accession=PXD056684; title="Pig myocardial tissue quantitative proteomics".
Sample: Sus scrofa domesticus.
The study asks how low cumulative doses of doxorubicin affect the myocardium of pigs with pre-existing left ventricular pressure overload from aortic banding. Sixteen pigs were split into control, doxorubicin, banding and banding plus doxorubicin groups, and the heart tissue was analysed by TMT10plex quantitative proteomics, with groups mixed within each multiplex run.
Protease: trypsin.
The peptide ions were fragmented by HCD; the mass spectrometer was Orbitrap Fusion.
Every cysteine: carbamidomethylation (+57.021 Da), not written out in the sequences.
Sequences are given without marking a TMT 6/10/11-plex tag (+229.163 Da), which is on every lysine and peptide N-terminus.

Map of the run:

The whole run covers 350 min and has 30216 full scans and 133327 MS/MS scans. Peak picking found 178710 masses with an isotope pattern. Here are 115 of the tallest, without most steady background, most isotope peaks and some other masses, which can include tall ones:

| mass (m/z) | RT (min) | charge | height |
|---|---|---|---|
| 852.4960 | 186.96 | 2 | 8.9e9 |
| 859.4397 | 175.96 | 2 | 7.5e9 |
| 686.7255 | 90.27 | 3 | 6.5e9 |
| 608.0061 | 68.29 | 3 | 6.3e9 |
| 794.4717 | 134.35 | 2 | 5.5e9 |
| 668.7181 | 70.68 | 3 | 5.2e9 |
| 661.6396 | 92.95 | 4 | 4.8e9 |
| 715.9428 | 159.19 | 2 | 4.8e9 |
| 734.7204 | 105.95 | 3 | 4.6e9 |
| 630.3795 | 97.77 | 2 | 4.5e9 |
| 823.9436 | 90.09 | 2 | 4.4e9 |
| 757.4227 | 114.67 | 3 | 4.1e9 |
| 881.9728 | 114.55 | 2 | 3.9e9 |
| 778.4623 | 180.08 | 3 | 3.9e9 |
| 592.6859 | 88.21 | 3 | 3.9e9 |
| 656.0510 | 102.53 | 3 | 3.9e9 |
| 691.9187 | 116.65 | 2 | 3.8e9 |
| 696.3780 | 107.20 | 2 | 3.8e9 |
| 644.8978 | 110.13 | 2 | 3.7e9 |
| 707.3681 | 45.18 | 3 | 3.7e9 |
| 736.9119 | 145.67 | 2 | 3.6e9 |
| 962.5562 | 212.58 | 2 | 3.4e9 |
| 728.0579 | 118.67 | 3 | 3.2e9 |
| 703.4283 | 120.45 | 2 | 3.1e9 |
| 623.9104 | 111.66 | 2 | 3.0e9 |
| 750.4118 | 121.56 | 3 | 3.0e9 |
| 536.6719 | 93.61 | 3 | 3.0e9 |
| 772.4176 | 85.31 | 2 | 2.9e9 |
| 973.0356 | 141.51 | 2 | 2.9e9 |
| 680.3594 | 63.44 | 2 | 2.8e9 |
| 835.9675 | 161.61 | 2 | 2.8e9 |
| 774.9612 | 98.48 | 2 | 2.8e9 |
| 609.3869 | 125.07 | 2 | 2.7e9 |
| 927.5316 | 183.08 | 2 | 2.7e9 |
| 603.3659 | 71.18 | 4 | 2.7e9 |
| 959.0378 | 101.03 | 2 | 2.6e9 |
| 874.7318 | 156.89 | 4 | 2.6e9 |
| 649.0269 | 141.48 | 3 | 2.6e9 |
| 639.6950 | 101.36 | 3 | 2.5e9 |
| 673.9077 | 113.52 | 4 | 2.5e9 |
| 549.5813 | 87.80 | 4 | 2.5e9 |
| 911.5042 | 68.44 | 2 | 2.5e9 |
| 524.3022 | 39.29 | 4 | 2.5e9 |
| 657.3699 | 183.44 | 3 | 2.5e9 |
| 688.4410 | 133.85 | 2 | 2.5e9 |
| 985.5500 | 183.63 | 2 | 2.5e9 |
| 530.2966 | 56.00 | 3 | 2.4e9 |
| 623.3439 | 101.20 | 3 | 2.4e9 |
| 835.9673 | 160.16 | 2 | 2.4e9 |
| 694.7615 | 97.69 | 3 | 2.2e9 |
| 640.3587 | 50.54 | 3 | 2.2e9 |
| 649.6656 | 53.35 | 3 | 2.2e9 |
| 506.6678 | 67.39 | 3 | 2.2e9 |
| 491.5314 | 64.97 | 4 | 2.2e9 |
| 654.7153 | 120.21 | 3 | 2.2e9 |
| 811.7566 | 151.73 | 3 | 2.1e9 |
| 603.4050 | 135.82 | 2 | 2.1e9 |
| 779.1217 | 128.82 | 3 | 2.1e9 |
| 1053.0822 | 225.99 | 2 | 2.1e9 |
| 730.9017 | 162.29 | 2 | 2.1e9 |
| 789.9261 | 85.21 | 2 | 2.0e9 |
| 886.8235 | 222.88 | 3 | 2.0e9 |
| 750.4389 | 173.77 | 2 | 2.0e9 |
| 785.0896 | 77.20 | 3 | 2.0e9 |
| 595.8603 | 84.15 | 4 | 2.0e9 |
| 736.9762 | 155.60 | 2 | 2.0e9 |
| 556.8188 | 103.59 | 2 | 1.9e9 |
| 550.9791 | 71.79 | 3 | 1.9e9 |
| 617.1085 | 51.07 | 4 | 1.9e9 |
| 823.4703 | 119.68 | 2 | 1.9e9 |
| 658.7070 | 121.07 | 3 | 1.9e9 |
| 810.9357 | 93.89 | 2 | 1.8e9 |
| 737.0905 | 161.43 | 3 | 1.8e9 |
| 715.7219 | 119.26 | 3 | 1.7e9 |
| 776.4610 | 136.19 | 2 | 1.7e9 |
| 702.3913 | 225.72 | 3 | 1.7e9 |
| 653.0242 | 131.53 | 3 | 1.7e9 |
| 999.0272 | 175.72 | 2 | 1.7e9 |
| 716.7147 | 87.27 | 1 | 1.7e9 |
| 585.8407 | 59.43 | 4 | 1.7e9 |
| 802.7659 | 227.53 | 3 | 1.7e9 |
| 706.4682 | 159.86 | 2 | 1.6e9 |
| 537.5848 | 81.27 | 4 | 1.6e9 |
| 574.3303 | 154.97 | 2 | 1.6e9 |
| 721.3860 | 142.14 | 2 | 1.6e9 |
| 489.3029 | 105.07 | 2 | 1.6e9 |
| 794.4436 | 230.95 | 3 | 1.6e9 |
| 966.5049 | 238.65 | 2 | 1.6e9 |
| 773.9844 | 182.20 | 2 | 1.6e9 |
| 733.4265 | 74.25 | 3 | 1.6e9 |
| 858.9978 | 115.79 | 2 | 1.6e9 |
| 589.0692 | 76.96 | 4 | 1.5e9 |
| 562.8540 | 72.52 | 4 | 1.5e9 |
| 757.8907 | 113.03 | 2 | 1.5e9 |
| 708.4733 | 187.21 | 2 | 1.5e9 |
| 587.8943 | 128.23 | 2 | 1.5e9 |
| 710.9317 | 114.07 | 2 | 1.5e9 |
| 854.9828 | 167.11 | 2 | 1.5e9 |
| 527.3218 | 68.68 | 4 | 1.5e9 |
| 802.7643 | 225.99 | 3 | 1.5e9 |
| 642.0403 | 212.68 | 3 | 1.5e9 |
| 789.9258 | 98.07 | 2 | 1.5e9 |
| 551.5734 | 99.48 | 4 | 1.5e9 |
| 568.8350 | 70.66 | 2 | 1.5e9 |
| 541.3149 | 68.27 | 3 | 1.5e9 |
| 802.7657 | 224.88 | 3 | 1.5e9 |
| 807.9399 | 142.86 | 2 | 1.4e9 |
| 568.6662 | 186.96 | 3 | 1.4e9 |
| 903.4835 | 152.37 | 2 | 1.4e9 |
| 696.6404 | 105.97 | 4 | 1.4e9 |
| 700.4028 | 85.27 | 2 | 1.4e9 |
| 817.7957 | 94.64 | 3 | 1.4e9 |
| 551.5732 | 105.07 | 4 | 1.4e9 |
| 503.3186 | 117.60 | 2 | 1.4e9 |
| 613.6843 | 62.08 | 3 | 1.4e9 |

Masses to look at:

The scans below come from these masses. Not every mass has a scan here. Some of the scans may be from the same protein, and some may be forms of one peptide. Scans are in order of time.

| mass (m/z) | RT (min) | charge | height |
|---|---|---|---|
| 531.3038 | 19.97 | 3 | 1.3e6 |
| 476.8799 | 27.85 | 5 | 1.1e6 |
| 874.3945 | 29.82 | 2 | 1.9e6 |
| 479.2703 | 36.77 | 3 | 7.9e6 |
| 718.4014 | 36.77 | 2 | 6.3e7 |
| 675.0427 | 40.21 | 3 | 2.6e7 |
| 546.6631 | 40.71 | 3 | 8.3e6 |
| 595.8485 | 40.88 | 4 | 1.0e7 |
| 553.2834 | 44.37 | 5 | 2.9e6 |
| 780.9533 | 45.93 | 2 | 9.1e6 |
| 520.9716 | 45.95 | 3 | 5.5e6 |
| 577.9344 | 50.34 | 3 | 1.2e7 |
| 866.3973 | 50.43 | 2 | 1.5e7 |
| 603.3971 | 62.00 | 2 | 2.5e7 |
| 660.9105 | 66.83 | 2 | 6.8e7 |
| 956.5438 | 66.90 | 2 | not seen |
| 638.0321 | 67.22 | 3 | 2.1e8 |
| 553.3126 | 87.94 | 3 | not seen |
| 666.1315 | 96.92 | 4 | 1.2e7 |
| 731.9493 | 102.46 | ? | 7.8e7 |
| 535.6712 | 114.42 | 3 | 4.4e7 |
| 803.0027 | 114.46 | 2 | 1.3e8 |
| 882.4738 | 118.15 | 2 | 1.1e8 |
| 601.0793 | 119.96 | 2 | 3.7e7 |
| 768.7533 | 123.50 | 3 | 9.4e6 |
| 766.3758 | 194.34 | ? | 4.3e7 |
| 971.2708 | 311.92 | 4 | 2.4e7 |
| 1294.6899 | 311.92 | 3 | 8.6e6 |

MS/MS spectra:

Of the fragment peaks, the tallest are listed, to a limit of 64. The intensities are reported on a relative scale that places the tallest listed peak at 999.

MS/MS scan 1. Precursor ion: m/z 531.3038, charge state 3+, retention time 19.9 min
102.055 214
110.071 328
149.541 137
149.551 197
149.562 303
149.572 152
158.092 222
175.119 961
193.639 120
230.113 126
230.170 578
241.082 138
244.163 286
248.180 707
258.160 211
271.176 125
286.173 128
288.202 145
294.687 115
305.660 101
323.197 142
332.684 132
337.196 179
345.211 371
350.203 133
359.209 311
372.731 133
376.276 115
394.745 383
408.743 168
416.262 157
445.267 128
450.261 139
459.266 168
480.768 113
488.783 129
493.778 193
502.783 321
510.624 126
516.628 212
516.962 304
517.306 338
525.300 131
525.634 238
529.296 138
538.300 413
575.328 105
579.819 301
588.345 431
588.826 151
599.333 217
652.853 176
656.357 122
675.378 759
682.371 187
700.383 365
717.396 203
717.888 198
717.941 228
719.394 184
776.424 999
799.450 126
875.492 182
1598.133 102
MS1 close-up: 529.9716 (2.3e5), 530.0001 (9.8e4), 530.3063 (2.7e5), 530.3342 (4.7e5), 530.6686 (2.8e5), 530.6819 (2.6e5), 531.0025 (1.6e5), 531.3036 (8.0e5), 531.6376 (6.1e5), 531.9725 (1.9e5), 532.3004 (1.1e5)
Peptide call: RETTVTSATQIR, probability 99%
Protein: Titin (A0A8D1CN76)
Marked peaks:
y7	776.424
y1	175.119
y6	675.378
cleaved tag	230.170
y5	588.345
b8++	538.300
b4-NH3	700.383
y4	517.306
b7++	502.783
b4++	359.209
b9-H2O++	579.819
precursor-NH3+++	525.634
y1-NH3	158.092
b3-NH3	599.333
imm(E)	102.055
b2++	258.160
b7-H2O++	493.778
y8	875.492
b10++	652.853
b5++	408.743
b6++	459.266
y3	416.262
b9++	588.826
y2	288.202
b6-H2O++	450.261
b8-H2O++	529.296
b4-H2O++	350.203
precursor-H2O+++	525.300
b5-NH3	799.450
int(TQ)	230.113
y2-NH3	271.176
b1++	193.639

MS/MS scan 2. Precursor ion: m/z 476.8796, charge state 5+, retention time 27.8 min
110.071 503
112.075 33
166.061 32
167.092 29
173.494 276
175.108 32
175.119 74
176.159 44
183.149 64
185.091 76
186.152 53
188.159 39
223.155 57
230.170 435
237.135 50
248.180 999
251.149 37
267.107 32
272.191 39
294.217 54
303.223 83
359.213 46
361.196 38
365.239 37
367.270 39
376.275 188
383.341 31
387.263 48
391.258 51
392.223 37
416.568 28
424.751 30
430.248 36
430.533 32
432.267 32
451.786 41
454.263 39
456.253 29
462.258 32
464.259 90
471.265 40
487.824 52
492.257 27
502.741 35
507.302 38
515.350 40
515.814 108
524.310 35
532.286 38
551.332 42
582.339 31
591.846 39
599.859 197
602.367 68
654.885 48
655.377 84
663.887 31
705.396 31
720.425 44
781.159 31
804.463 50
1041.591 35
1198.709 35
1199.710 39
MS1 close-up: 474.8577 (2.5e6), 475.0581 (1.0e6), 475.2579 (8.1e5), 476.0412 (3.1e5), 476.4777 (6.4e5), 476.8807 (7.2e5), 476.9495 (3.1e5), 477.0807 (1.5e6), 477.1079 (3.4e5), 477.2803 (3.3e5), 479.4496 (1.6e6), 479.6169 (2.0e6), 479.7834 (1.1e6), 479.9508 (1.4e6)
Peptide call: TTTTAVHIQPAQEQIRK, probability 99%
Protein: Titin (A0A8D1CN76)
Marked peaks:
imm(H)	110.071
cleaved tag	230.170
y8++	599.859
y1	376.275
y6++	515.814
y9-NH3++	655.377
a1	303.223
b6	804.463
y9-H2O++	654.885
y4++	387.263
y10++	720.425
y7++	551.332
y5++	451.786
b7++	471.265
y2-NH3	515.350
y8 iso1	1199.710
y6-NH3++	507.302
y8	1198.709
b7-H2O++	462.258
b2	432.267
y9++	663.887
b5	705.396

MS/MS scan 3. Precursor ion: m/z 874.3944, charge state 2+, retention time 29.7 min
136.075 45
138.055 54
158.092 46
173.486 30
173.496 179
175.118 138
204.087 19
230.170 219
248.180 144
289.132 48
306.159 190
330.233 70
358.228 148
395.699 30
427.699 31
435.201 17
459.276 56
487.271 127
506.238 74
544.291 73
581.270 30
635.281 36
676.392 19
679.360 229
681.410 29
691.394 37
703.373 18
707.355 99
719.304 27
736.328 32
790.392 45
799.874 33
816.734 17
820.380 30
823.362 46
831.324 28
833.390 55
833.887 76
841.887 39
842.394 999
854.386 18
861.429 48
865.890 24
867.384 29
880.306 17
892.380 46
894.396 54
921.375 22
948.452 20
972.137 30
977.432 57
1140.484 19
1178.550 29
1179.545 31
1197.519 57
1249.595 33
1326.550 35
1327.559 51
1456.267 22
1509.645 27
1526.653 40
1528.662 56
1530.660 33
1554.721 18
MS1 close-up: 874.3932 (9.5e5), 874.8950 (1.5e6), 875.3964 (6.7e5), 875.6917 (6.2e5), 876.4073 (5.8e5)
Peptide call: QEGYM[Oxidation]ASTEAEMR, probability 99%
Protein: Titin (A0A8D1CN76)
Marked peaks:
precursor-CH4SO++	842.394
a4	679.360
cleaved tag	230.170
y2	306.159
b1	358.228
y1	175.118
b2	487.271
b4	707.355
y4	506.238
b3	544.291
a1	330.233
y11-CH4SO	1197.519
y9-CH4SO	977.432
a2	459.276
y8	894.396
y2-NH3	289.132
b6-CH4SO	861.429
y1-NH3	158.092
y7	823.362
b5-CH4SO	790.392
imm(Y)	136.075
y5	635.281
b10-CH4SO	1249.595
y6	736.328
b9-CH4SO iso1	1179.545
b9-CH4SO	1178.550
y6-NH3	719.304
b5	854.386
y3	435.201

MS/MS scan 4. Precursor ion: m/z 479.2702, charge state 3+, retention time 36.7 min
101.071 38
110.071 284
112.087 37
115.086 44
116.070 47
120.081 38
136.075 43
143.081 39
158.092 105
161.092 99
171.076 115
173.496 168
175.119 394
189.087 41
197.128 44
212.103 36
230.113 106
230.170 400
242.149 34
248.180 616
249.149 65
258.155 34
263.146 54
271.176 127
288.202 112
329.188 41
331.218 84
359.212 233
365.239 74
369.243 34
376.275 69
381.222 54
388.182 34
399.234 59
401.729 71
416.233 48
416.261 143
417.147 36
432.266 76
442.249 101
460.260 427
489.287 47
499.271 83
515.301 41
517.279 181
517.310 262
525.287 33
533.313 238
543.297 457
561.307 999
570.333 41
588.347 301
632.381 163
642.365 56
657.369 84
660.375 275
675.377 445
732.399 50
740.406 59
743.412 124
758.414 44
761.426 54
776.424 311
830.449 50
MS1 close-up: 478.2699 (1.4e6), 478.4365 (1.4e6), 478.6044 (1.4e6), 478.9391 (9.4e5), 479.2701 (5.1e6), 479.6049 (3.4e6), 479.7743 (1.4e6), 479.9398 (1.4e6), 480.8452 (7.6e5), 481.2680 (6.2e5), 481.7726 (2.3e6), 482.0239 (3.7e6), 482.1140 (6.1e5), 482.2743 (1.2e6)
Compared with scan 1, the neutral mass is about 156.10 Da lighter. Shared peaks include that scan's y1, y2, y3, y4, y5, y6 and y7.
Peptide call: ETTVTSATQIR, probability 99%
Protein: Titin (A0A8D1CN76)
Marked peaks:
b3	561.307
b3-H2O	543.297
y6	675.377
b2	460.260
cleaved tag	230.170
y1	175.119
y7	776.424
y5	588.347
b4	660.375
y4	517.310
a3	533.313
b1	359.212
a4	632.381
y3	416.261
y2-NH3	271.176
b5-H2O	743.412
int(TS-H2O)	171.076
y2	288.202
int(TQ)	230.113
y1-NH3	158.092
b2-H2O	442.249
int(TS-CO)	161.092
y6-H2O	657.369
a1	331.218
a2	432.266
y3-NH3	399.234
b4-H2O	642.365
b5	761.426
b6-H2O	830.449
y7-H2O	758.414
y6-H2O++	329.188
int(TS)	189.087
y5-H2O	570.333
imm(Q)	101.071
imm(R-NH3)	112.087
int(TQ-H2O)	212.103
int(QI)	242.149
int(SATQ)	388.182

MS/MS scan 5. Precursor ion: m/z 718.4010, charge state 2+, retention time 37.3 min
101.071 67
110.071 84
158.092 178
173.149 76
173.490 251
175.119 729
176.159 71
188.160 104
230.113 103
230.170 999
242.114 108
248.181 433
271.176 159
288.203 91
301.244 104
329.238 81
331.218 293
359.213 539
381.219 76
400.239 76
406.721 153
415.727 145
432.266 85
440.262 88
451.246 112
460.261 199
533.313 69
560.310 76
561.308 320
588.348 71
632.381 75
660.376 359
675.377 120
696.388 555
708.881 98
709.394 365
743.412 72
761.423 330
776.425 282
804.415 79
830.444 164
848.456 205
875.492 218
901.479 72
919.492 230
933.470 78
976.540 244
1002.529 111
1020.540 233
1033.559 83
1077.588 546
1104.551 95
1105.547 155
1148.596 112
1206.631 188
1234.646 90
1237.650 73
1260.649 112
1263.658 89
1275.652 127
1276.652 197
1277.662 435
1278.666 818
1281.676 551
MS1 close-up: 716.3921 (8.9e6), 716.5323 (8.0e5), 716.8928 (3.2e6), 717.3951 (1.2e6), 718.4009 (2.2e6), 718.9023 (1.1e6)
The same neutral mass as scan 4, in a different charge state. Recurring here: that scan's b3, b4, b5, y1, y2, y5, y6 and y7.
Peptide call: ETTVTSATQIR, probability 99%
Protein: Titin (A0A8D1CN76)
Marked peaks:
cleaved tag	230.170
y1	175.119
y10	1077.588
b1	359.213
precursor-H2O++	709.394
b4	660.376
b5	761.423
b3	561.308
a1	331.218
y7	776.425
y9	976.540
b8	1020.540
b7	919.492
y8	875.492
b6	848.456
b2	460.261
y1-NH3	158.092
b6-H2O	830.444
y2-NH3	271.176
y6	675.377
b9	1148.596
b8-H2O	1002.529
int(TQ)	230.113
y2	288.203
a2	432.266
a4	632.381
b5-H2O	743.412
b7-H2O	901.479
y5	588.348
a3	533.313
imm(Q)	101.071

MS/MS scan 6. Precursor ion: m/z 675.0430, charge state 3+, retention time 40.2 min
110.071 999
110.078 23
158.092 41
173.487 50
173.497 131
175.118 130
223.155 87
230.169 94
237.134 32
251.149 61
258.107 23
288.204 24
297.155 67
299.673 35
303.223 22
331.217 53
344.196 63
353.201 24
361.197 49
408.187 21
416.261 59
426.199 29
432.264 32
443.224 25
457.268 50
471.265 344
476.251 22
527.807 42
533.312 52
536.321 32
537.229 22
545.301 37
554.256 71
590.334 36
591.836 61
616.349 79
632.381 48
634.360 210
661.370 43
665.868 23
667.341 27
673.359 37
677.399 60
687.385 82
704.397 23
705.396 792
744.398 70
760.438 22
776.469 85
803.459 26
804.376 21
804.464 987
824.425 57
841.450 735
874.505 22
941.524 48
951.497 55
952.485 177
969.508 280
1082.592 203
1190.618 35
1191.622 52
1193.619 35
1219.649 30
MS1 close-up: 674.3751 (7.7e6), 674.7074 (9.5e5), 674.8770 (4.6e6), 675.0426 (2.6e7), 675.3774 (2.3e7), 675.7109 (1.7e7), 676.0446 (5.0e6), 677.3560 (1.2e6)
Against scan 2, the neutral mass is about 357.25 Da lighter. Recurring here: that scan's b2, b5, b6 and b7++. Moved by the same mass: scan 2's y8 to 841.450 (y7 here).
Peptide call: TTTTAVHIQPAQEQIR, probability 99%
Protein: Titin (A0A8D1CN76)
Marked peaks:
imm(H)	110.071
b6	804.464
b5	705.396
y7	841.450
b7++	471.265
y8	969.508
b4	634.360
y9	1082.592
y8-NH3	952.485
y1	175.118
cleaved tag	230.169
int(HI-CO)	223.155
a6	776.469
b5-H2O	687.385
b4-H2O	616.349
int(PAQEQ)	554.256
y6	744.398
int(QPA)	297.155
b9++	591.836
int(HI)	251.149
a5	677.399
y3	416.261
y7-NH3	824.425
y8-H2O	951.497
b1	331.217
b3	533.312
b7	941.524
b8++	527.807
y1-NH3	158.092
y5	673.359
y4	545.301
int(VH)	237.134
b2	432.264
y10	1219.649
int(PAQE)	426.199
int(PAQEQI)	667.341
y2	288.204
int(QE)	258.107
a1	303.223
y8-H2O++	476.251

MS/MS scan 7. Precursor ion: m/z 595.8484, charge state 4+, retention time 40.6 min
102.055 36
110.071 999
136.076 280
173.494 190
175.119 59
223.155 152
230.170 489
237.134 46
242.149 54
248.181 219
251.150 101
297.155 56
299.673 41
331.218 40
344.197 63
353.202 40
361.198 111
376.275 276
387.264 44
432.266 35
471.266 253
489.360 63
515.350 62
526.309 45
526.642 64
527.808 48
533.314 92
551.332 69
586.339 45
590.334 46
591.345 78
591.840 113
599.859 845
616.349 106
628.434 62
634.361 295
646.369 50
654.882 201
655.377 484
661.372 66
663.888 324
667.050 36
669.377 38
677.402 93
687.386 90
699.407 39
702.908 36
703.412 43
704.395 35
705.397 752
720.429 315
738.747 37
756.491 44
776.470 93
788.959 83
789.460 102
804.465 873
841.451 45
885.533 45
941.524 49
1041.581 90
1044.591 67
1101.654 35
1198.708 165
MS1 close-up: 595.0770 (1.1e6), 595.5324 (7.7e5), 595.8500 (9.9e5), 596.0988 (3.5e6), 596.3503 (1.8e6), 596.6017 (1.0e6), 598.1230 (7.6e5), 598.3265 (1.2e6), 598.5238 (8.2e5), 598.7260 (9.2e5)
The same neutral mass as scan 2, in a different charge state, but 13 min later. Shared peaks include scan 2's b7++, y1, y4++, y7++, y8, y8++, y9++ and y10++.
Peptide call: TTTTAVHIQPAQEQIRK, probability 99%
Protein: Titin (A0A8D1CN76)
Marked peaks:
imm(H)	110.071
b6	804.465
y8++	599.859
b5	705.397
cleaved tag	230.170
y9-NH3++	655.377
y9++	663.888
y10++	720.429
b4	634.361
y1	376.275
b7++	471.266
y9-H2O++	654.882
y8	1198.708
int(HI-CO)	223.155
b9++	591.840
b4-H2O	616.349
y11++ iso1	789.460
int(HI)	251.150
a5	677.402
a6	776.470
b3	533.314
b5-H2O	687.386
y11++	788.959
precursor-H2O++++	591.345
y7++	551.332
y11+++ iso1	526.642
y2-NH3	515.350
y3-NH3	628.434
int(QPA)	297.155
int(IQ)	242.149
b7	941.524
b8++	527.808
int(VH)	237.134
y5-NH3	885.533
y11+++	526.309
y4-NH3	756.491
y4++	387.264
b1	331.218
imm(E)	102.055
b2	432.266
y7	1101.654

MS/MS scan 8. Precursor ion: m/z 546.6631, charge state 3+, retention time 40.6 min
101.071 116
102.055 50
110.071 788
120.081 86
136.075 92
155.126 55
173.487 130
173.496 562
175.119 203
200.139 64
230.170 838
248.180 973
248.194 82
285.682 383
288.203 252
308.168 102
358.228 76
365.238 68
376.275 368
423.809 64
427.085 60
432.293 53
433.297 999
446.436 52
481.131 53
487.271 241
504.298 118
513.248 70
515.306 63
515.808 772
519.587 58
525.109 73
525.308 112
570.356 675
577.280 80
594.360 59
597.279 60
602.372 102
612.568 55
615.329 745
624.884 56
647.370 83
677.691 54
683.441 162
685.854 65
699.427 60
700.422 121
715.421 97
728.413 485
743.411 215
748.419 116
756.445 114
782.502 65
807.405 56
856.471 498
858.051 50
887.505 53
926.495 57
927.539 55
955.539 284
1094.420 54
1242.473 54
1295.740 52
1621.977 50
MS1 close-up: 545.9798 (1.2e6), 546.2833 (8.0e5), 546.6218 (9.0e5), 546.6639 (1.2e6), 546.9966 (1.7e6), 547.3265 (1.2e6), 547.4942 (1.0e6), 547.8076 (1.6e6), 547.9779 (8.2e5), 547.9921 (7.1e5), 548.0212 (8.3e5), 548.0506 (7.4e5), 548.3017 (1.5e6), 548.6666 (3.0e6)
Peptide call: QEQIQVIHGK, probability 99%
Protein: Titin (A0A8D1CN76)
Marked peaks:
y2	433.297
cleaved tag	230.170
imm(H)	110.071
b3	615.329
y3	570.356
b5	856.471
b4	728.413
y3++	285.682
y1	376.275
b6	955.539
b2	487.271
y4	683.441
a4	700.422
imm(Q)	101.071
b1	358.228
y5	782.502
a6	927.539
imm(E)	102.055

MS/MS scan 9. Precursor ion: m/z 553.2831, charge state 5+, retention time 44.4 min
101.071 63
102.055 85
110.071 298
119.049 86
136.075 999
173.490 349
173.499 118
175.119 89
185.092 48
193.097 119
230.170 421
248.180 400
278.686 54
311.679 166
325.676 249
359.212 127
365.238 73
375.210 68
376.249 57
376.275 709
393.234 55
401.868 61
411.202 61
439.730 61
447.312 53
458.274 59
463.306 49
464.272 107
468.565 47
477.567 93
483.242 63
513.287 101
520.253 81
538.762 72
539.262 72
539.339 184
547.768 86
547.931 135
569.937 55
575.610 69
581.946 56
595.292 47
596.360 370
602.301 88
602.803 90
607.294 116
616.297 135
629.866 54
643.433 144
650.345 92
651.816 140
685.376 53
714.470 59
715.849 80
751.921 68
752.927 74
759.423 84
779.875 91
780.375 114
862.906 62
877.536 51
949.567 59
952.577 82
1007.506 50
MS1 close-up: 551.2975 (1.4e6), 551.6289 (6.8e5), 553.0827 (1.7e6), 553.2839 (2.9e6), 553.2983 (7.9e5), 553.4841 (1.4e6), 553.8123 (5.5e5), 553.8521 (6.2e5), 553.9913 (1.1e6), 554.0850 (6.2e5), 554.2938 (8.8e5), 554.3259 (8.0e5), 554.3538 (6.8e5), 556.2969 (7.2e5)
Peptide call: EPGHVEESHAQQTTLEYGYK at M+1, probability 99%
Protein: Titin (A0A8D1CN76)
Marked peaks:
imm(Y)	136.075
y1	376.275
cleaved tag	230.170
y3	596.360
imm(H)	110.071
b4++	325.676
y2	539.339
b10++	651.816
b9++	616.297
b1	359.212
b9-H2O++	607.294
b12++ iso1	780.375
b3	513.287
b11+++	477.567
b4	650.345
b12++	779.875
b8++	547.768
imm(E)	102.055
y4	759.423
b12+++	520.253
b11++	715.849
b8-H2O++	538.762
b8-H2O++ iso1	539.262
b5++	375.210
imm(Q)	101.071
b9+++	411.202
b6++	439.730
b7	1007.506

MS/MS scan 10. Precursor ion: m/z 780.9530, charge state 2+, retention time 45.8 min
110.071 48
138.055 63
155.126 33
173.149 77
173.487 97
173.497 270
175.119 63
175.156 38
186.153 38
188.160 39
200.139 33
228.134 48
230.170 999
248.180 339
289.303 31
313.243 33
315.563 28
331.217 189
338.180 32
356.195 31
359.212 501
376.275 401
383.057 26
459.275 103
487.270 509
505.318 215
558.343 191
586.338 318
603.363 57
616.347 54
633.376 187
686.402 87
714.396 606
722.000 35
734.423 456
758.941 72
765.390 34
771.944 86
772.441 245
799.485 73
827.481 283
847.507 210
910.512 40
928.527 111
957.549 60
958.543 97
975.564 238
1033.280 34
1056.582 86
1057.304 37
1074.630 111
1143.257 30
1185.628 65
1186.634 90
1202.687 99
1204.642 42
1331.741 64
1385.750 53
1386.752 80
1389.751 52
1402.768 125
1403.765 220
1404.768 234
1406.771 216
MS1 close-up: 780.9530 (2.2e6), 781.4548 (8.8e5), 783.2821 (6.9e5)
Peptide call: EQVQITQEK, probability 99%
Protein: Titin (A0A8D1CN76)
Marked peaks:
cleaved tag	230.170
b4	714.396
b2	487.270
b1	359.212
y4	734.423
y1	376.275
b3	586.338
b5	827.481
precursor-NH3++	772.441
y6	975.564
y2	505.318
y5	847.507
a3	558.343
a1	331.217
y3	633.376
y7	1074.630
b6	928.527
a2	459.275
y8	1202.687
y6-NH3	958.543
b8 iso1	1186.634
a4	686.402
precursor-H2O++	771.944
b7	1056.582
a5	799.485
b8	1185.628
y6-H2O	957.549
y3-NH3	616.347
int(QV)	228.134
b6-H2O	910.512
int(QV-CO)	200.139
int(QVQ)	356.195

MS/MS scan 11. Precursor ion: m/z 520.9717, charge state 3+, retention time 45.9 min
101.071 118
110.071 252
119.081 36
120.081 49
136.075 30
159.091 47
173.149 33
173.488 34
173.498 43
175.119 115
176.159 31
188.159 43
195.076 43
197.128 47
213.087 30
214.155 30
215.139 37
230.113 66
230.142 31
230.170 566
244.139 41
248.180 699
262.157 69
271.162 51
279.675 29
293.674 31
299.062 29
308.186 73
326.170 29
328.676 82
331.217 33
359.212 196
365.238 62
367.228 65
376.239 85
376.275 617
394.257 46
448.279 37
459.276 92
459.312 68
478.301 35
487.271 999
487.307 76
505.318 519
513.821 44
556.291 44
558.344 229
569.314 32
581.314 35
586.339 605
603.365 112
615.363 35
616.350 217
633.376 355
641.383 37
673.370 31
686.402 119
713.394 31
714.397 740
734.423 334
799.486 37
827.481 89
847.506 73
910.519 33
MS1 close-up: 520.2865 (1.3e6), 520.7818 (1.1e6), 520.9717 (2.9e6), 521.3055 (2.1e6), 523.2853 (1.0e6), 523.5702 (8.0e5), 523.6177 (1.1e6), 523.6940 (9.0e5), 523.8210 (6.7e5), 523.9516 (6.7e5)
Same neutral mass as scan 10, in a different charge state and at about the same time. Shared peaks include that scan's b3, b4, b5, y1, y2, y3, y4 and y5.
Peptide call: EQVQITQEK, probability 99%
Protein: Titin (A0A8D1CN76)
Marked peaks:
b2	487.271
b4	714.397
y1	376.275
b3	586.339
cleaved tag	230.170
y2	505.318
y3	633.376
y4	734.423
a3	558.344
y3-NH3	616.350
b1	359.212
a4	686.402
imm(Q)	101.071
a2	459.276
b5	827.481
y2-H2O	487.307
y3-H2O++	308.186
y5	847.506
int(TQ)	230.113
int(IT-H2O)	197.128
a5	799.486
int(IT)	215.139
y3-H2O	615.363
a1	331.217
b6-H2O	910.519
b3-NH3	569.314

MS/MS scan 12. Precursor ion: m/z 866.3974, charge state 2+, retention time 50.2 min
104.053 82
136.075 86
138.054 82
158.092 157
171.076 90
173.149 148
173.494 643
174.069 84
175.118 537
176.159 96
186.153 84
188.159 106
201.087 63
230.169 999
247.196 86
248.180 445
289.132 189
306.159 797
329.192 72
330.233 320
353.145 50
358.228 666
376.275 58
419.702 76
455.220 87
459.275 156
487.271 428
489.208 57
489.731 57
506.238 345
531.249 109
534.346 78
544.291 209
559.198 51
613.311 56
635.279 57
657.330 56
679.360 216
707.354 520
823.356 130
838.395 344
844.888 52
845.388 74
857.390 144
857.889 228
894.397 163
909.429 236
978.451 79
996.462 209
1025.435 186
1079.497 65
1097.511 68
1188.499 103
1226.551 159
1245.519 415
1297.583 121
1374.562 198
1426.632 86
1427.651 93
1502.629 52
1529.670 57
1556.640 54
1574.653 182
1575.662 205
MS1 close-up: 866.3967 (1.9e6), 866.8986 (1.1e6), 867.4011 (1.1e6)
Compared with scan 3, this peptide measures about 15.99 Da lighter. Recurring here: scan 3's b3, b4, y1, y2, y4, y5, y7 and y8. Shifted by that mass: scan 3's b5 to 838.395.
Peptide call: QEGYMASTEAEMR, probability 99%
Protein: Titin (A0A8D1CN76)
Marked peaks:
cleaved tag	230.169
y2	306.159
b1	358.228
y1	175.118
b4	707.354
b2	487.271
y11	1245.519
y4	506.238
b5	838.395
a1	330.233
b6	909.429
precursor-NH3++	857.889
a4	679.360
b7	996.462
b3	544.291
y12	1374.562
y2-NH3	289.132
y9	1025.435
y8	894.397
b9	1226.551
y1-NH3	158.092
a2	459.275
precursor-H2O++	857.390
y7	823.356
b10	1297.583
y10	1188.499
imm(Y)	136.075
b11	1426.632
imm(M)	104.053
b7-H2O	978.451
b8	1097.511
b8-H2O	1079.497
int(EA)	201.087
y4-NH3	489.208
y5	635.279

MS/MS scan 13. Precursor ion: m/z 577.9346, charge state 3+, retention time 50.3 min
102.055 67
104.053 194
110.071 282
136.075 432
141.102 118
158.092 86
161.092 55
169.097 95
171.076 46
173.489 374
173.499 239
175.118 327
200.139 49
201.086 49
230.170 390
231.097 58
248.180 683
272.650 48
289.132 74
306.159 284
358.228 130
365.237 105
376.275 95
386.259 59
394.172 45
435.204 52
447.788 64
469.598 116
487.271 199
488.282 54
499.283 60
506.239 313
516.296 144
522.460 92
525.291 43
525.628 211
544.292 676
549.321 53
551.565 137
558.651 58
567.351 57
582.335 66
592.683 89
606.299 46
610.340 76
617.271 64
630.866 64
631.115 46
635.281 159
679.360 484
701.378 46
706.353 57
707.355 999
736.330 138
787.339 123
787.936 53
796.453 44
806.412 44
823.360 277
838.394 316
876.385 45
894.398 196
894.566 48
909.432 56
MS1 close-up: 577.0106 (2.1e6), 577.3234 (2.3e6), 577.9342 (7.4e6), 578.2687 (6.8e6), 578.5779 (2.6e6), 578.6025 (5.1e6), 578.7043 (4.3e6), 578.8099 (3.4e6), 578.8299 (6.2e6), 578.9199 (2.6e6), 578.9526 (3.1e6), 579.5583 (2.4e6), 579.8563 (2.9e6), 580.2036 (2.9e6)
The same neutral mass as scan 12, at another charge and at about the same time. Recurring here: scan 12's b5, b6, y1, y2, y4, y5, y7 and y8.
Peptide call: QEGYMASTEAEMR, probability 99%
Protein: Titin (A0A8D1CN76)
Marked peaks:
b4	707.355
b3	544.292
a4	679.360
imm(Y)	136.075
cleaved tag	230.170
y1	175.118
b5	838.394
y4	506.239
y2	306.159
y7	823.360
b2	487.271
y8	894.398
imm(M)	104.053
y5	635.281
a3	516.296
y6	736.330
b1	358.228
y1-NH3	158.092
y2-NH3	289.132
imm(E)	102.055
y5-H2O	617.271
int(TE)	231.097
b6	909.432
y3	435.204
int(EA)	201.086
y8-H2O	876.385

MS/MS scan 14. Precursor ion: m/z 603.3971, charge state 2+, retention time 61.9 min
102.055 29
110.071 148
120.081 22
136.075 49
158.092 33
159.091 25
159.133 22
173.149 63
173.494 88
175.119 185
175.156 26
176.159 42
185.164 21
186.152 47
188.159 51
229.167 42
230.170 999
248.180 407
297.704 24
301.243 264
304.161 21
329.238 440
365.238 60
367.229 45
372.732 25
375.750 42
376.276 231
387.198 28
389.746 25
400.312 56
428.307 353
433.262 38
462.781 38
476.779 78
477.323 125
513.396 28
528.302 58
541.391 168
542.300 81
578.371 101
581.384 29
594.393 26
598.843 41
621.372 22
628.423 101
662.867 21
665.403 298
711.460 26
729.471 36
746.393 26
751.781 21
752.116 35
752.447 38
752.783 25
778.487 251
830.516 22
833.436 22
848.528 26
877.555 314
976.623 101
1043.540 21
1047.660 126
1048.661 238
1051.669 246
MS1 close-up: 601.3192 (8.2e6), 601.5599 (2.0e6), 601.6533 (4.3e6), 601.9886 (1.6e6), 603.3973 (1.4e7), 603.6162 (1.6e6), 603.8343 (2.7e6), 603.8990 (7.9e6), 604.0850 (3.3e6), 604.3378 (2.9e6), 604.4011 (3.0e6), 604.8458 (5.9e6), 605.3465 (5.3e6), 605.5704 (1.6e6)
Peptide call: VVISTTK, probability 99%
Protein: Titin (A0A8D1CN76)
Marked peaks:
cleaved tag	230.170
b1	329.238
b2	428.307
y6	877.555
y4	665.403
a1	301.243
y5	778.487
y1	376.276
b3	541.391
y2	477.323
b4	628.423
y3	578.371
a2	400.312
b5	729.471
a3	513.396
b5-H2O	711.460
precursor-H2O++	594.393
y5++	389.746
b6	830.516

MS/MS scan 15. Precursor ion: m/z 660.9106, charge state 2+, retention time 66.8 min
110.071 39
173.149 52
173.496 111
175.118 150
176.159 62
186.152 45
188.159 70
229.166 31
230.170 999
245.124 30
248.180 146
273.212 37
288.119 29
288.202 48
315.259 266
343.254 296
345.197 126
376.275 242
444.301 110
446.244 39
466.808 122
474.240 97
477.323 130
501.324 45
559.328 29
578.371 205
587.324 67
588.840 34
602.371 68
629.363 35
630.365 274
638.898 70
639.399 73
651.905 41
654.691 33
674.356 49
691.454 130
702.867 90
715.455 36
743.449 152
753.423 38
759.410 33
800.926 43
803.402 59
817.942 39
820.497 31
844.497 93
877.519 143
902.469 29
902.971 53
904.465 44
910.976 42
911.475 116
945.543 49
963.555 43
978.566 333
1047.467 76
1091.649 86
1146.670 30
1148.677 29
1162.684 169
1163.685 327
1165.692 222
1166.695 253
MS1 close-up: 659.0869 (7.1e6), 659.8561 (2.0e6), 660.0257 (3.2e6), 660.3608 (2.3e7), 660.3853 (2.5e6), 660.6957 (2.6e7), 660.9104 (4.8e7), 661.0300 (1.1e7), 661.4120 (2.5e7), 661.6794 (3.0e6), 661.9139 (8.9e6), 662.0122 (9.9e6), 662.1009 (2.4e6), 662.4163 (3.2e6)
Peptide call: ITGEITTK, probability 99%
Protein: Titin (A0A8D1CN76)
Marked peaks:
cleaved tag	230.170
y7	978.566
b1	343.254
b4	630.365
a1	315.259
y1	376.275
y3	578.371
b5	743.449
y6	877.519
y2	477.323
y4	691.454
b2	444.301
b6	844.497
a4	602.371
b7	945.543
b3	501.324
precursor-H2O++	651.905
a5	715.455
y5	820.497
int(TGE)	288.119

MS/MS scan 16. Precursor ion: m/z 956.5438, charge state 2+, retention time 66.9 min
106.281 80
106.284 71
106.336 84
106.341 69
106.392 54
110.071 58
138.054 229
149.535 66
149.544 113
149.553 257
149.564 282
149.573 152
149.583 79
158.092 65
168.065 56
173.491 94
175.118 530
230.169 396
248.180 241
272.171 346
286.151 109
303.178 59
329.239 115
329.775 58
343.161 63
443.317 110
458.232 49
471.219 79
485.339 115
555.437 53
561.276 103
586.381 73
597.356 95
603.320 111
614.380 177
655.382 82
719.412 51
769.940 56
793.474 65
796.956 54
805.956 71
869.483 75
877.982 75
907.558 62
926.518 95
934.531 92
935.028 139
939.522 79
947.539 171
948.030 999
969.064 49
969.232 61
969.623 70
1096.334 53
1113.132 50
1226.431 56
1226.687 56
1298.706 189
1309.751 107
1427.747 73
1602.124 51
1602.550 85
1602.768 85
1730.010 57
Peptide call: VREPVISAVEQTAQR, probability 99%
Protein: Titin (A0A8D1CN76)
Marked peaks:
precursor-NH3++	948.030
y1	175.118
cleaved tag	230.169
y12	1298.706
b3	614.380
precursor-H2O++	947.539
b1	329.239
b2	485.339
y5	603.320
y2-NH3	286.151
b10	1309.751
b3-NH3	597.356
b10++	655.382
b14++	869.483
y13	1427.747
a3	586.381
y1-NH3	158.092
b5-NH3	793.474
y2	303.178
b12++	769.940
b13-NH3++	796.956
b11++	719.412
y4-NH3	458.232

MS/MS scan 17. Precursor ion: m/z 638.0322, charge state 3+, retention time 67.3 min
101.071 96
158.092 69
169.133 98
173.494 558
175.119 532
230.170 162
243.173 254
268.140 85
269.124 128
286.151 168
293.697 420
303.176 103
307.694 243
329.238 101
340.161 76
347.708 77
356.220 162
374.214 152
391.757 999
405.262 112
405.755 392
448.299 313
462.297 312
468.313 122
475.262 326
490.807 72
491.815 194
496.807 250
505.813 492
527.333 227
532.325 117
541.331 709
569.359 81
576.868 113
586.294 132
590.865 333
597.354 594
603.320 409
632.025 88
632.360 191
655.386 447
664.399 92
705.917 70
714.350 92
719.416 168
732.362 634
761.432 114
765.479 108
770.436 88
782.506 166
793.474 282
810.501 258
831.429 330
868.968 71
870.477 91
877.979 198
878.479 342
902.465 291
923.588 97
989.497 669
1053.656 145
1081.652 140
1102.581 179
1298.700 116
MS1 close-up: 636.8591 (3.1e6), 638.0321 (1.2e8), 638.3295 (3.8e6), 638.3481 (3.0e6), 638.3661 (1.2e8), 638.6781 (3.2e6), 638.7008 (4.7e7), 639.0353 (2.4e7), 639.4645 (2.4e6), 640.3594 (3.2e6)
Same neutral mass as scan 16, in a different charge state and at about the same time. Recurring here: scan 16's b1, b10++, b11++, y1, y2, y5 and y12.
Peptide call: VREPVISAVEQTAQR, probability 99%
Protein: Titin (A0A8D1CN76)
Marked peaks:
b8++	541.331
y9	989.497
y6	732.362
b3-NH3	597.354
y1	175.119
b7++	505.813
b10++	655.386
y5	603.320
b5++	405.755
b9++	590.865
y7	831.429
y4	475.262
b6++	462.297
y8	902.465
b5-NH3	793.474
b5	810.501
b2++	243.173
b7-H2O++	496.807
b3++	307.694
precursor-NH3+++	632.360
y10	1102.581
b11++	719.416
y2-NH3	286.151
a5	782.506
b4++	356.220
cleaved tag	230.170
y3	374.214
a8	1053.656
b8	1081.652
y5-NH3	586.294
b2-NH3	468.313
b8-H2O++	532.325
y12	1298.700
b12-NH3++	761.432
y2	303.176
b1	329.238
b6	923.588
imm(Q)	101.071
y6-H2O	714.350
precursor-H2O+++	632.025
b4-NH3++	347.708
y1-NH3	158.092

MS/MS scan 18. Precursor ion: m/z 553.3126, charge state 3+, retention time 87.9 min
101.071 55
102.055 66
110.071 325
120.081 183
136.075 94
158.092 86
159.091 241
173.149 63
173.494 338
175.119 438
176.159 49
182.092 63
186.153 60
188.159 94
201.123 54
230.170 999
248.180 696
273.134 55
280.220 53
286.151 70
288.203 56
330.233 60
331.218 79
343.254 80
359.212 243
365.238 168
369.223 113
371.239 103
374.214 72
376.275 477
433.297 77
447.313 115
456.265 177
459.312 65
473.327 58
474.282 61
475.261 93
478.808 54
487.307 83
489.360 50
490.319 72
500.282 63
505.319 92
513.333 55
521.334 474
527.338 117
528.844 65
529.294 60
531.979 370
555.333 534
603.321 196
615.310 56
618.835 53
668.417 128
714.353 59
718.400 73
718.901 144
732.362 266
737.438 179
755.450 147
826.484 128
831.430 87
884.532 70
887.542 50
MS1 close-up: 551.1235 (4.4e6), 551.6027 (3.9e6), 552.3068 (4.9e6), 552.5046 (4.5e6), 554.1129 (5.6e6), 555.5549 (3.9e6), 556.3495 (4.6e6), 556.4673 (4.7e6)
Peptide call: EPVISAVEQTAQR at M+1, probability 90%
Protein: Titin (A0A8D1CN76)
Marked peaks:
cleaved tag	230.170
b3	555.333
y1	175.119
y6	732.362
b1	359.212
y5	603.321
b5-H2O	737.438
b2	456.265
b5	755.450
b6	826.484
b4	668.417
a3	527.338
y4	475.261
y7	831.430
y1-NH3	158.092
a1	331.218
y3	374.214
y2-NH3	286.151
imm(E)	102.055
y6-H2O	714.353
imm(Q)	101.071

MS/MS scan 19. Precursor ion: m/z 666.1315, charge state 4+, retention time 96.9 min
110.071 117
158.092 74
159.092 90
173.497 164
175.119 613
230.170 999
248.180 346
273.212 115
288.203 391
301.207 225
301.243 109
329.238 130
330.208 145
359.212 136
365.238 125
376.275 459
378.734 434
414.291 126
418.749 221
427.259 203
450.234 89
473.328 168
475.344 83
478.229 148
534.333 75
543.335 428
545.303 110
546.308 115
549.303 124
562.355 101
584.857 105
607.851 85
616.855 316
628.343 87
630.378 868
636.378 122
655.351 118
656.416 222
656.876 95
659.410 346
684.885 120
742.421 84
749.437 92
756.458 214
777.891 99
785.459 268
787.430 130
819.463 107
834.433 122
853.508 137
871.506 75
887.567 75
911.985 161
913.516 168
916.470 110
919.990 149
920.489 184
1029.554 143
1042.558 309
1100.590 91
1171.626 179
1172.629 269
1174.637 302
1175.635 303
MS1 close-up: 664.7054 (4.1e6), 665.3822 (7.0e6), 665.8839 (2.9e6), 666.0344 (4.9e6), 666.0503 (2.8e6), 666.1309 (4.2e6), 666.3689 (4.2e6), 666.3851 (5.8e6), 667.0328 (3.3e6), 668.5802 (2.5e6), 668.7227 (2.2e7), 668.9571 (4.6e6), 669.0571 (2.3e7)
Peptide call: KAQTPTM[Oxidation]PPGPEVPPPWK, probability 98%
Protein: Titin (A0A8D1CN76)
Marked peaks:
cleaved tag	230.170
y1	376.275
y4++	378.734
b6++	543.335
y3	659.410
b7++	616.855
y5-NH3++	418.749
y4	756.458
y5++	427.259
int(PPGPE)	478.229
y3++	330.208
y5	853.508
y2	562.355
b8-NH3++	656.876
imm(W)	159.092
b7-H2O++	607.851
b10++	742.421
b6-H2O++	534.333
b4	887.567
Probably mixed in: ALELEQELR/2 at m/z 665.38, with y1 175.119, y2 288.203, b2 414.291, y4 545.303, b4 656.416, b5 785.459, y6 787.430, b6 913.516, y7 916.470, y8 1029.554, b7 1042.558

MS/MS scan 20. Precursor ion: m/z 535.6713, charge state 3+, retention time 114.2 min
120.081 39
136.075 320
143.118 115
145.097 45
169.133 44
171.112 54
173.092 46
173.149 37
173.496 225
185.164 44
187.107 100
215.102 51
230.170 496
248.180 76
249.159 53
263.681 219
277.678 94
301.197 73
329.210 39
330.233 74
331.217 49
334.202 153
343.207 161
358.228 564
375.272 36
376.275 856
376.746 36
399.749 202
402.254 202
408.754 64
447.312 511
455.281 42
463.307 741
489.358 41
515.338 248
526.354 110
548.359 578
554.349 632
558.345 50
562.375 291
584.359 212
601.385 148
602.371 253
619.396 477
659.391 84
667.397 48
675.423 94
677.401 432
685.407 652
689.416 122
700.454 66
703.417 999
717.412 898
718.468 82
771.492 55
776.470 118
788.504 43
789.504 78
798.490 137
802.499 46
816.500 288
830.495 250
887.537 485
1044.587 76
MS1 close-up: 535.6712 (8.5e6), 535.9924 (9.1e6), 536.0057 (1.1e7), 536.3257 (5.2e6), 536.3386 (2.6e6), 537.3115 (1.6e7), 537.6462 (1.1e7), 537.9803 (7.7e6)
Peptide call: TALSTIAVATAK, probability 99%
Protein: Titin (A0A8D1CN76)
Marked peaks:
b5	703.417
y1	376.275
b5-H2O	685.407
y3	548.359
y2	447.312
cleaved tag	230.170
b7	887.537
y4	619.396
b6	816.500
b4	602.371
b3	515.338
b4-H2O	584.359
b2	402.254
y4-H2O	601.385
b6-H2O	798.490
int(AV-CO)	143.118
a5	675.423
y5	718.468
y6	789.504
y4-H2O++	301.197
y5-H2O	700.454
y6-H2O	771.492
int(AV)	171.112
b1	331.217
int(AT)	173.092
int(AT-CO)	145.097
a6	788.504

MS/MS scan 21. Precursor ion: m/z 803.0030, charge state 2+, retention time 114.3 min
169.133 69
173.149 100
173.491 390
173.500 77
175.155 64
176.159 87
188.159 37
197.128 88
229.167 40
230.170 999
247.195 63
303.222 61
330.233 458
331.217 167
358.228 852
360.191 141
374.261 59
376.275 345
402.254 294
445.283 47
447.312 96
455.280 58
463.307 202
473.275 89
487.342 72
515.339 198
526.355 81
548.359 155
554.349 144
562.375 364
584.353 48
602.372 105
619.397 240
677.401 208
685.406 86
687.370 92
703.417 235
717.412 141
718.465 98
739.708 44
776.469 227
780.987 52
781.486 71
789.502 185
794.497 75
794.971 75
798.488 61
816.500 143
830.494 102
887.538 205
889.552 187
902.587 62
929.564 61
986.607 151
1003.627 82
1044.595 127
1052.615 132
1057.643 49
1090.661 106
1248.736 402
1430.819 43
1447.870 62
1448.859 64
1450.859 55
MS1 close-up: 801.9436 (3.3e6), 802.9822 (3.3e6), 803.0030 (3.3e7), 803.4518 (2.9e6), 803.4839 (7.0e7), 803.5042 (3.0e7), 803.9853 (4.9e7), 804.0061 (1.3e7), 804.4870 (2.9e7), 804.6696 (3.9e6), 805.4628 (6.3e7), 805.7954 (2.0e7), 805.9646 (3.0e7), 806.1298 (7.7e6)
Same neutral mass as scan 20, at another charge and at about the same time. Recurring here: scan 20's b6, b7, y1, y2, y3, y4, y5 and y6.
Peptide call: TALSTIAVATAK, probability 99%
Protein: Titin (A0A8D1CN76)
Marked peaks:
cleaved tag	230.170
y1	376.275
b2	402.254
y4	619.397
b5	703.417
b7	887.538
b3	515.339
y6	789.502
b1	331.217
y3	548.359
b8	986.607
b6	816.500
y9	1090.661
b4	602.372
y5	718.465
y2	447.312
b5-H2O	685.406
y8	1003.627
a3	487.342
y7	902.587
b6-H2O	798.488
a1	303.222
a2	374.261
b9	1057.643
Probably mixed in: QPVYIVDVSK/2 at m/z 803.48, with b2 455.280, y2 463.307, b3 554.349, y3 562.375, y4 677.401, b4 717.412, y5 776.469, b5 830.494, y6 889.552, b6 929.564, b7 1044.595, y7 1052.615, y9 1248.736

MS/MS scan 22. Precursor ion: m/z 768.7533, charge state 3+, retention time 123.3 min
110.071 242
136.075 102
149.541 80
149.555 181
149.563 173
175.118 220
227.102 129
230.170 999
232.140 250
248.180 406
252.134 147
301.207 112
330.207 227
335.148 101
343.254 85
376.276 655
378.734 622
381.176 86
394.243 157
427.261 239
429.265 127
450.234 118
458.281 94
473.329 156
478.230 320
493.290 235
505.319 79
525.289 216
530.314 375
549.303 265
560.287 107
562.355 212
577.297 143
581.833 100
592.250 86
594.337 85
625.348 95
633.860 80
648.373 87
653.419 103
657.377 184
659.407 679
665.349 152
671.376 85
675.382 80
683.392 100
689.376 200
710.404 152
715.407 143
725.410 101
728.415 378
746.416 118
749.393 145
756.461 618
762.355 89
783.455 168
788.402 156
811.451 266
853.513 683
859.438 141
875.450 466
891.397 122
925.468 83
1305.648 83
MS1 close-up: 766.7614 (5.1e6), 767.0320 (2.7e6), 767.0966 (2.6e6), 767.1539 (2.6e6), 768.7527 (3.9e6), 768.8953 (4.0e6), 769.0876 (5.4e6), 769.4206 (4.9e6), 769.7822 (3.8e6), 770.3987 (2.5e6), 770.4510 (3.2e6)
Compared with scan 19, this peptide measures about 357.26 Da lighter. Recurring here: scan 19's y1, y2, y3, y3++, y4, y4++, y5 and y5++. Moved by the same mass: scan 19's b4 to 530.314 (b3 here).
Peptide call: AQTPTM[Oxidation]PPGPEVPPPWK, probability 99%
Protein: Titin (A0A8D1CN76)
Marked peaks:
cleaved tag	230.170
y5	853.513
y3	659.407
y1	376.276
y4++	378.734
y4	756.461
b6	875.450
b5	728.415
b3	530.314
int(PPGPE)	478.230
b6-CH4SO	811.451
y5++	427.261
y3++	330.207
y2	562.355
b5-H2O	710.404
int(PPG)	252.134
int(PPGPEV)	577.297
y11++	715.407
int(PE)	227.102
b2	429.265
b1	301.207
int(PGPE)	381.176

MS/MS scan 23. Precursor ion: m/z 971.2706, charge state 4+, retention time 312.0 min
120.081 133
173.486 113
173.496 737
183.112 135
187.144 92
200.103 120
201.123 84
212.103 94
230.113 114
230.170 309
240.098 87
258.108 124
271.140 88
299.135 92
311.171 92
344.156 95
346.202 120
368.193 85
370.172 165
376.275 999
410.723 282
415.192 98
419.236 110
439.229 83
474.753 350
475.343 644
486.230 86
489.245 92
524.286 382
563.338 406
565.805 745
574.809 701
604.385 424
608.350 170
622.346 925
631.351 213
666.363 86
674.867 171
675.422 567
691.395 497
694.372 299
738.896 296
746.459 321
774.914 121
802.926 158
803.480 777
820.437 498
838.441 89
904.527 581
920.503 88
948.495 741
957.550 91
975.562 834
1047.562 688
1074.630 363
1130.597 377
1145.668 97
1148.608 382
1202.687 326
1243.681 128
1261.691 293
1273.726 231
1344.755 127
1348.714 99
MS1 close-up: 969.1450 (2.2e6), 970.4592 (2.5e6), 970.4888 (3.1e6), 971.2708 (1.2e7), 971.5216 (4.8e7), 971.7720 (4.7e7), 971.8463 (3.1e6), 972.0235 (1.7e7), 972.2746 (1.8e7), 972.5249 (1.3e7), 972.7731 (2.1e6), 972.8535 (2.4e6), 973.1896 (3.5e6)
Peptide call: YGIQEQVTISGAAGAAASVSASAAFAAGAVATGAAEVK, probability 99%
Protein: Titin (A0A8D1CN76)
Marked peaks:
y1	376.275
y8	975.562
y6	803.480
b6	948.495
b7	1047.562
y2	475.343
y7	904.527
y4	675.422
b5	820.437
b4	691.395
y3	604.385
b3	563.338
b8	1148.608
b8-H2O	1130.597
y9	1074.630
y11	1202.687
y5	746.459
cleaved tag	230.170
b9	1261.691
y12	1273.726
int(VT-H2O)	183.112
imm(F)	120.081
b9-H2O	1243.681
y13	1344.755
int(QE)	258.108
int(GAA)	200.103
int(AAS)	230.113
b10	1348.714
y10	1145.668
int(AAS-H2O)	212.103
y8-H2O	957.550
int(AAGA)	271.140
a6	920.503
int(QE-H2O)	240.098
int(VT)	201.123

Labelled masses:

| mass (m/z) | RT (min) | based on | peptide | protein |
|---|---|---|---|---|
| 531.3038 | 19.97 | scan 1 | RETTVTSATQIR | Titin (A0A8D1CN76) |
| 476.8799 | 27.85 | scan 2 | TTTTAVHIQPAQEQIRK | Titin (A0A8D1CN76) |
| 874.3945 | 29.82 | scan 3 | QEGYM[Oxidation]ASTEAEMR | Titin (A0A8D1CN76) |
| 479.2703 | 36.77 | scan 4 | ETTVTSATQIR | Titin (A0A8D1CN76) |
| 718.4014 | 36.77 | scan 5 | ETTVTSATQIR | Titin (A0A8D1CN76) |
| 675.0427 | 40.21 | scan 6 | TTTTAVHIQPAQEQIR | Titin (A0A8D1CN76) |
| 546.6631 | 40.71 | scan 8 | QEQIQVIHGK | Titin (A0A8D1CN76) |
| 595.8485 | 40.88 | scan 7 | TTTTAVHIQPAQEQIRK | Titin (A0A8D1CN76) |
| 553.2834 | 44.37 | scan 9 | EPGHVEESHAQQTTLEYGYK at M+1 | Titin (A0A8D1CN76) |
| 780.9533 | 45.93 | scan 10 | EQVQITQEK | Titin (A0A8D1CN76) |
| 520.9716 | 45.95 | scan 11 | EQVQITQEK | Titin (A0A8D1CN76) |
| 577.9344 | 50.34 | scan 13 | QEGYMASTEAEMR | Titin (A0A8D1CN76) |
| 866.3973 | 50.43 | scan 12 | QEGYMASTEAEMR | Titin (A0A8D1CN76) |
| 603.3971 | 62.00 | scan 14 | VVISTTK | Titin (A0A8D1CN76) |
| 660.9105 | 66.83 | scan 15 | ITGEITTK | Titin (A0A8D1CN76) |
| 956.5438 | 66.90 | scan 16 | VREPVISAVEQTAQR | Titin (A0A8D1CN76) |
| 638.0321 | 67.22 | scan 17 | VREPVISAVEQTAQR | Titin (A0A8D1CN76) |
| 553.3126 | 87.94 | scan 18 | EPVISAVEQTAQR at M+1 | Titin (A0A8D1CN76) |
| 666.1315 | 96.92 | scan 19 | KAQTPTM[Oxidation]PPGPEVPPPWK | Titin (A0A8D1CN76) |
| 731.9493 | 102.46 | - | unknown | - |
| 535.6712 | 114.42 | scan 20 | TALSTIAVATAK | Titin (A0A8D1CN76) |
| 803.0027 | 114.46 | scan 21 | TALSTIAVATAK | Titin (A0A8D1CN76) |
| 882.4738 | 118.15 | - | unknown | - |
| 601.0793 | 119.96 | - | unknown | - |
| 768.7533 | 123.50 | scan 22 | AQTPTM[Oxidation]PPGPEVPPPWK | Titin (A0A8D1CN76) |
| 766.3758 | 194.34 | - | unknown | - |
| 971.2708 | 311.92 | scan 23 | YGIQEQVTISGAAGAAASVSASAAFAAGAVATGAAEVK | Titin (A0A8D1CN76) |
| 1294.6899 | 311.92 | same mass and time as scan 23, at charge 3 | YGIQEQVTISGAAGAAASVSASAAFAAGAVATGAAEVK | Titin (A0A8D1CN76) |

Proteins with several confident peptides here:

- Scans 1, 2, 3, 4, 5, 6, 7, 8, 9, 10, 11, 12, 13, 14, 15, 16, 17, 18, 19, 20, 21, 22 and 23: 16 peptides of Titin (A0A8D1CN76). These scans cover residues 318-359, 368-405, 426-457, 513-519, 527-534, 582-590, 598-609, 627-636 and 663-682 of its 27023 residues.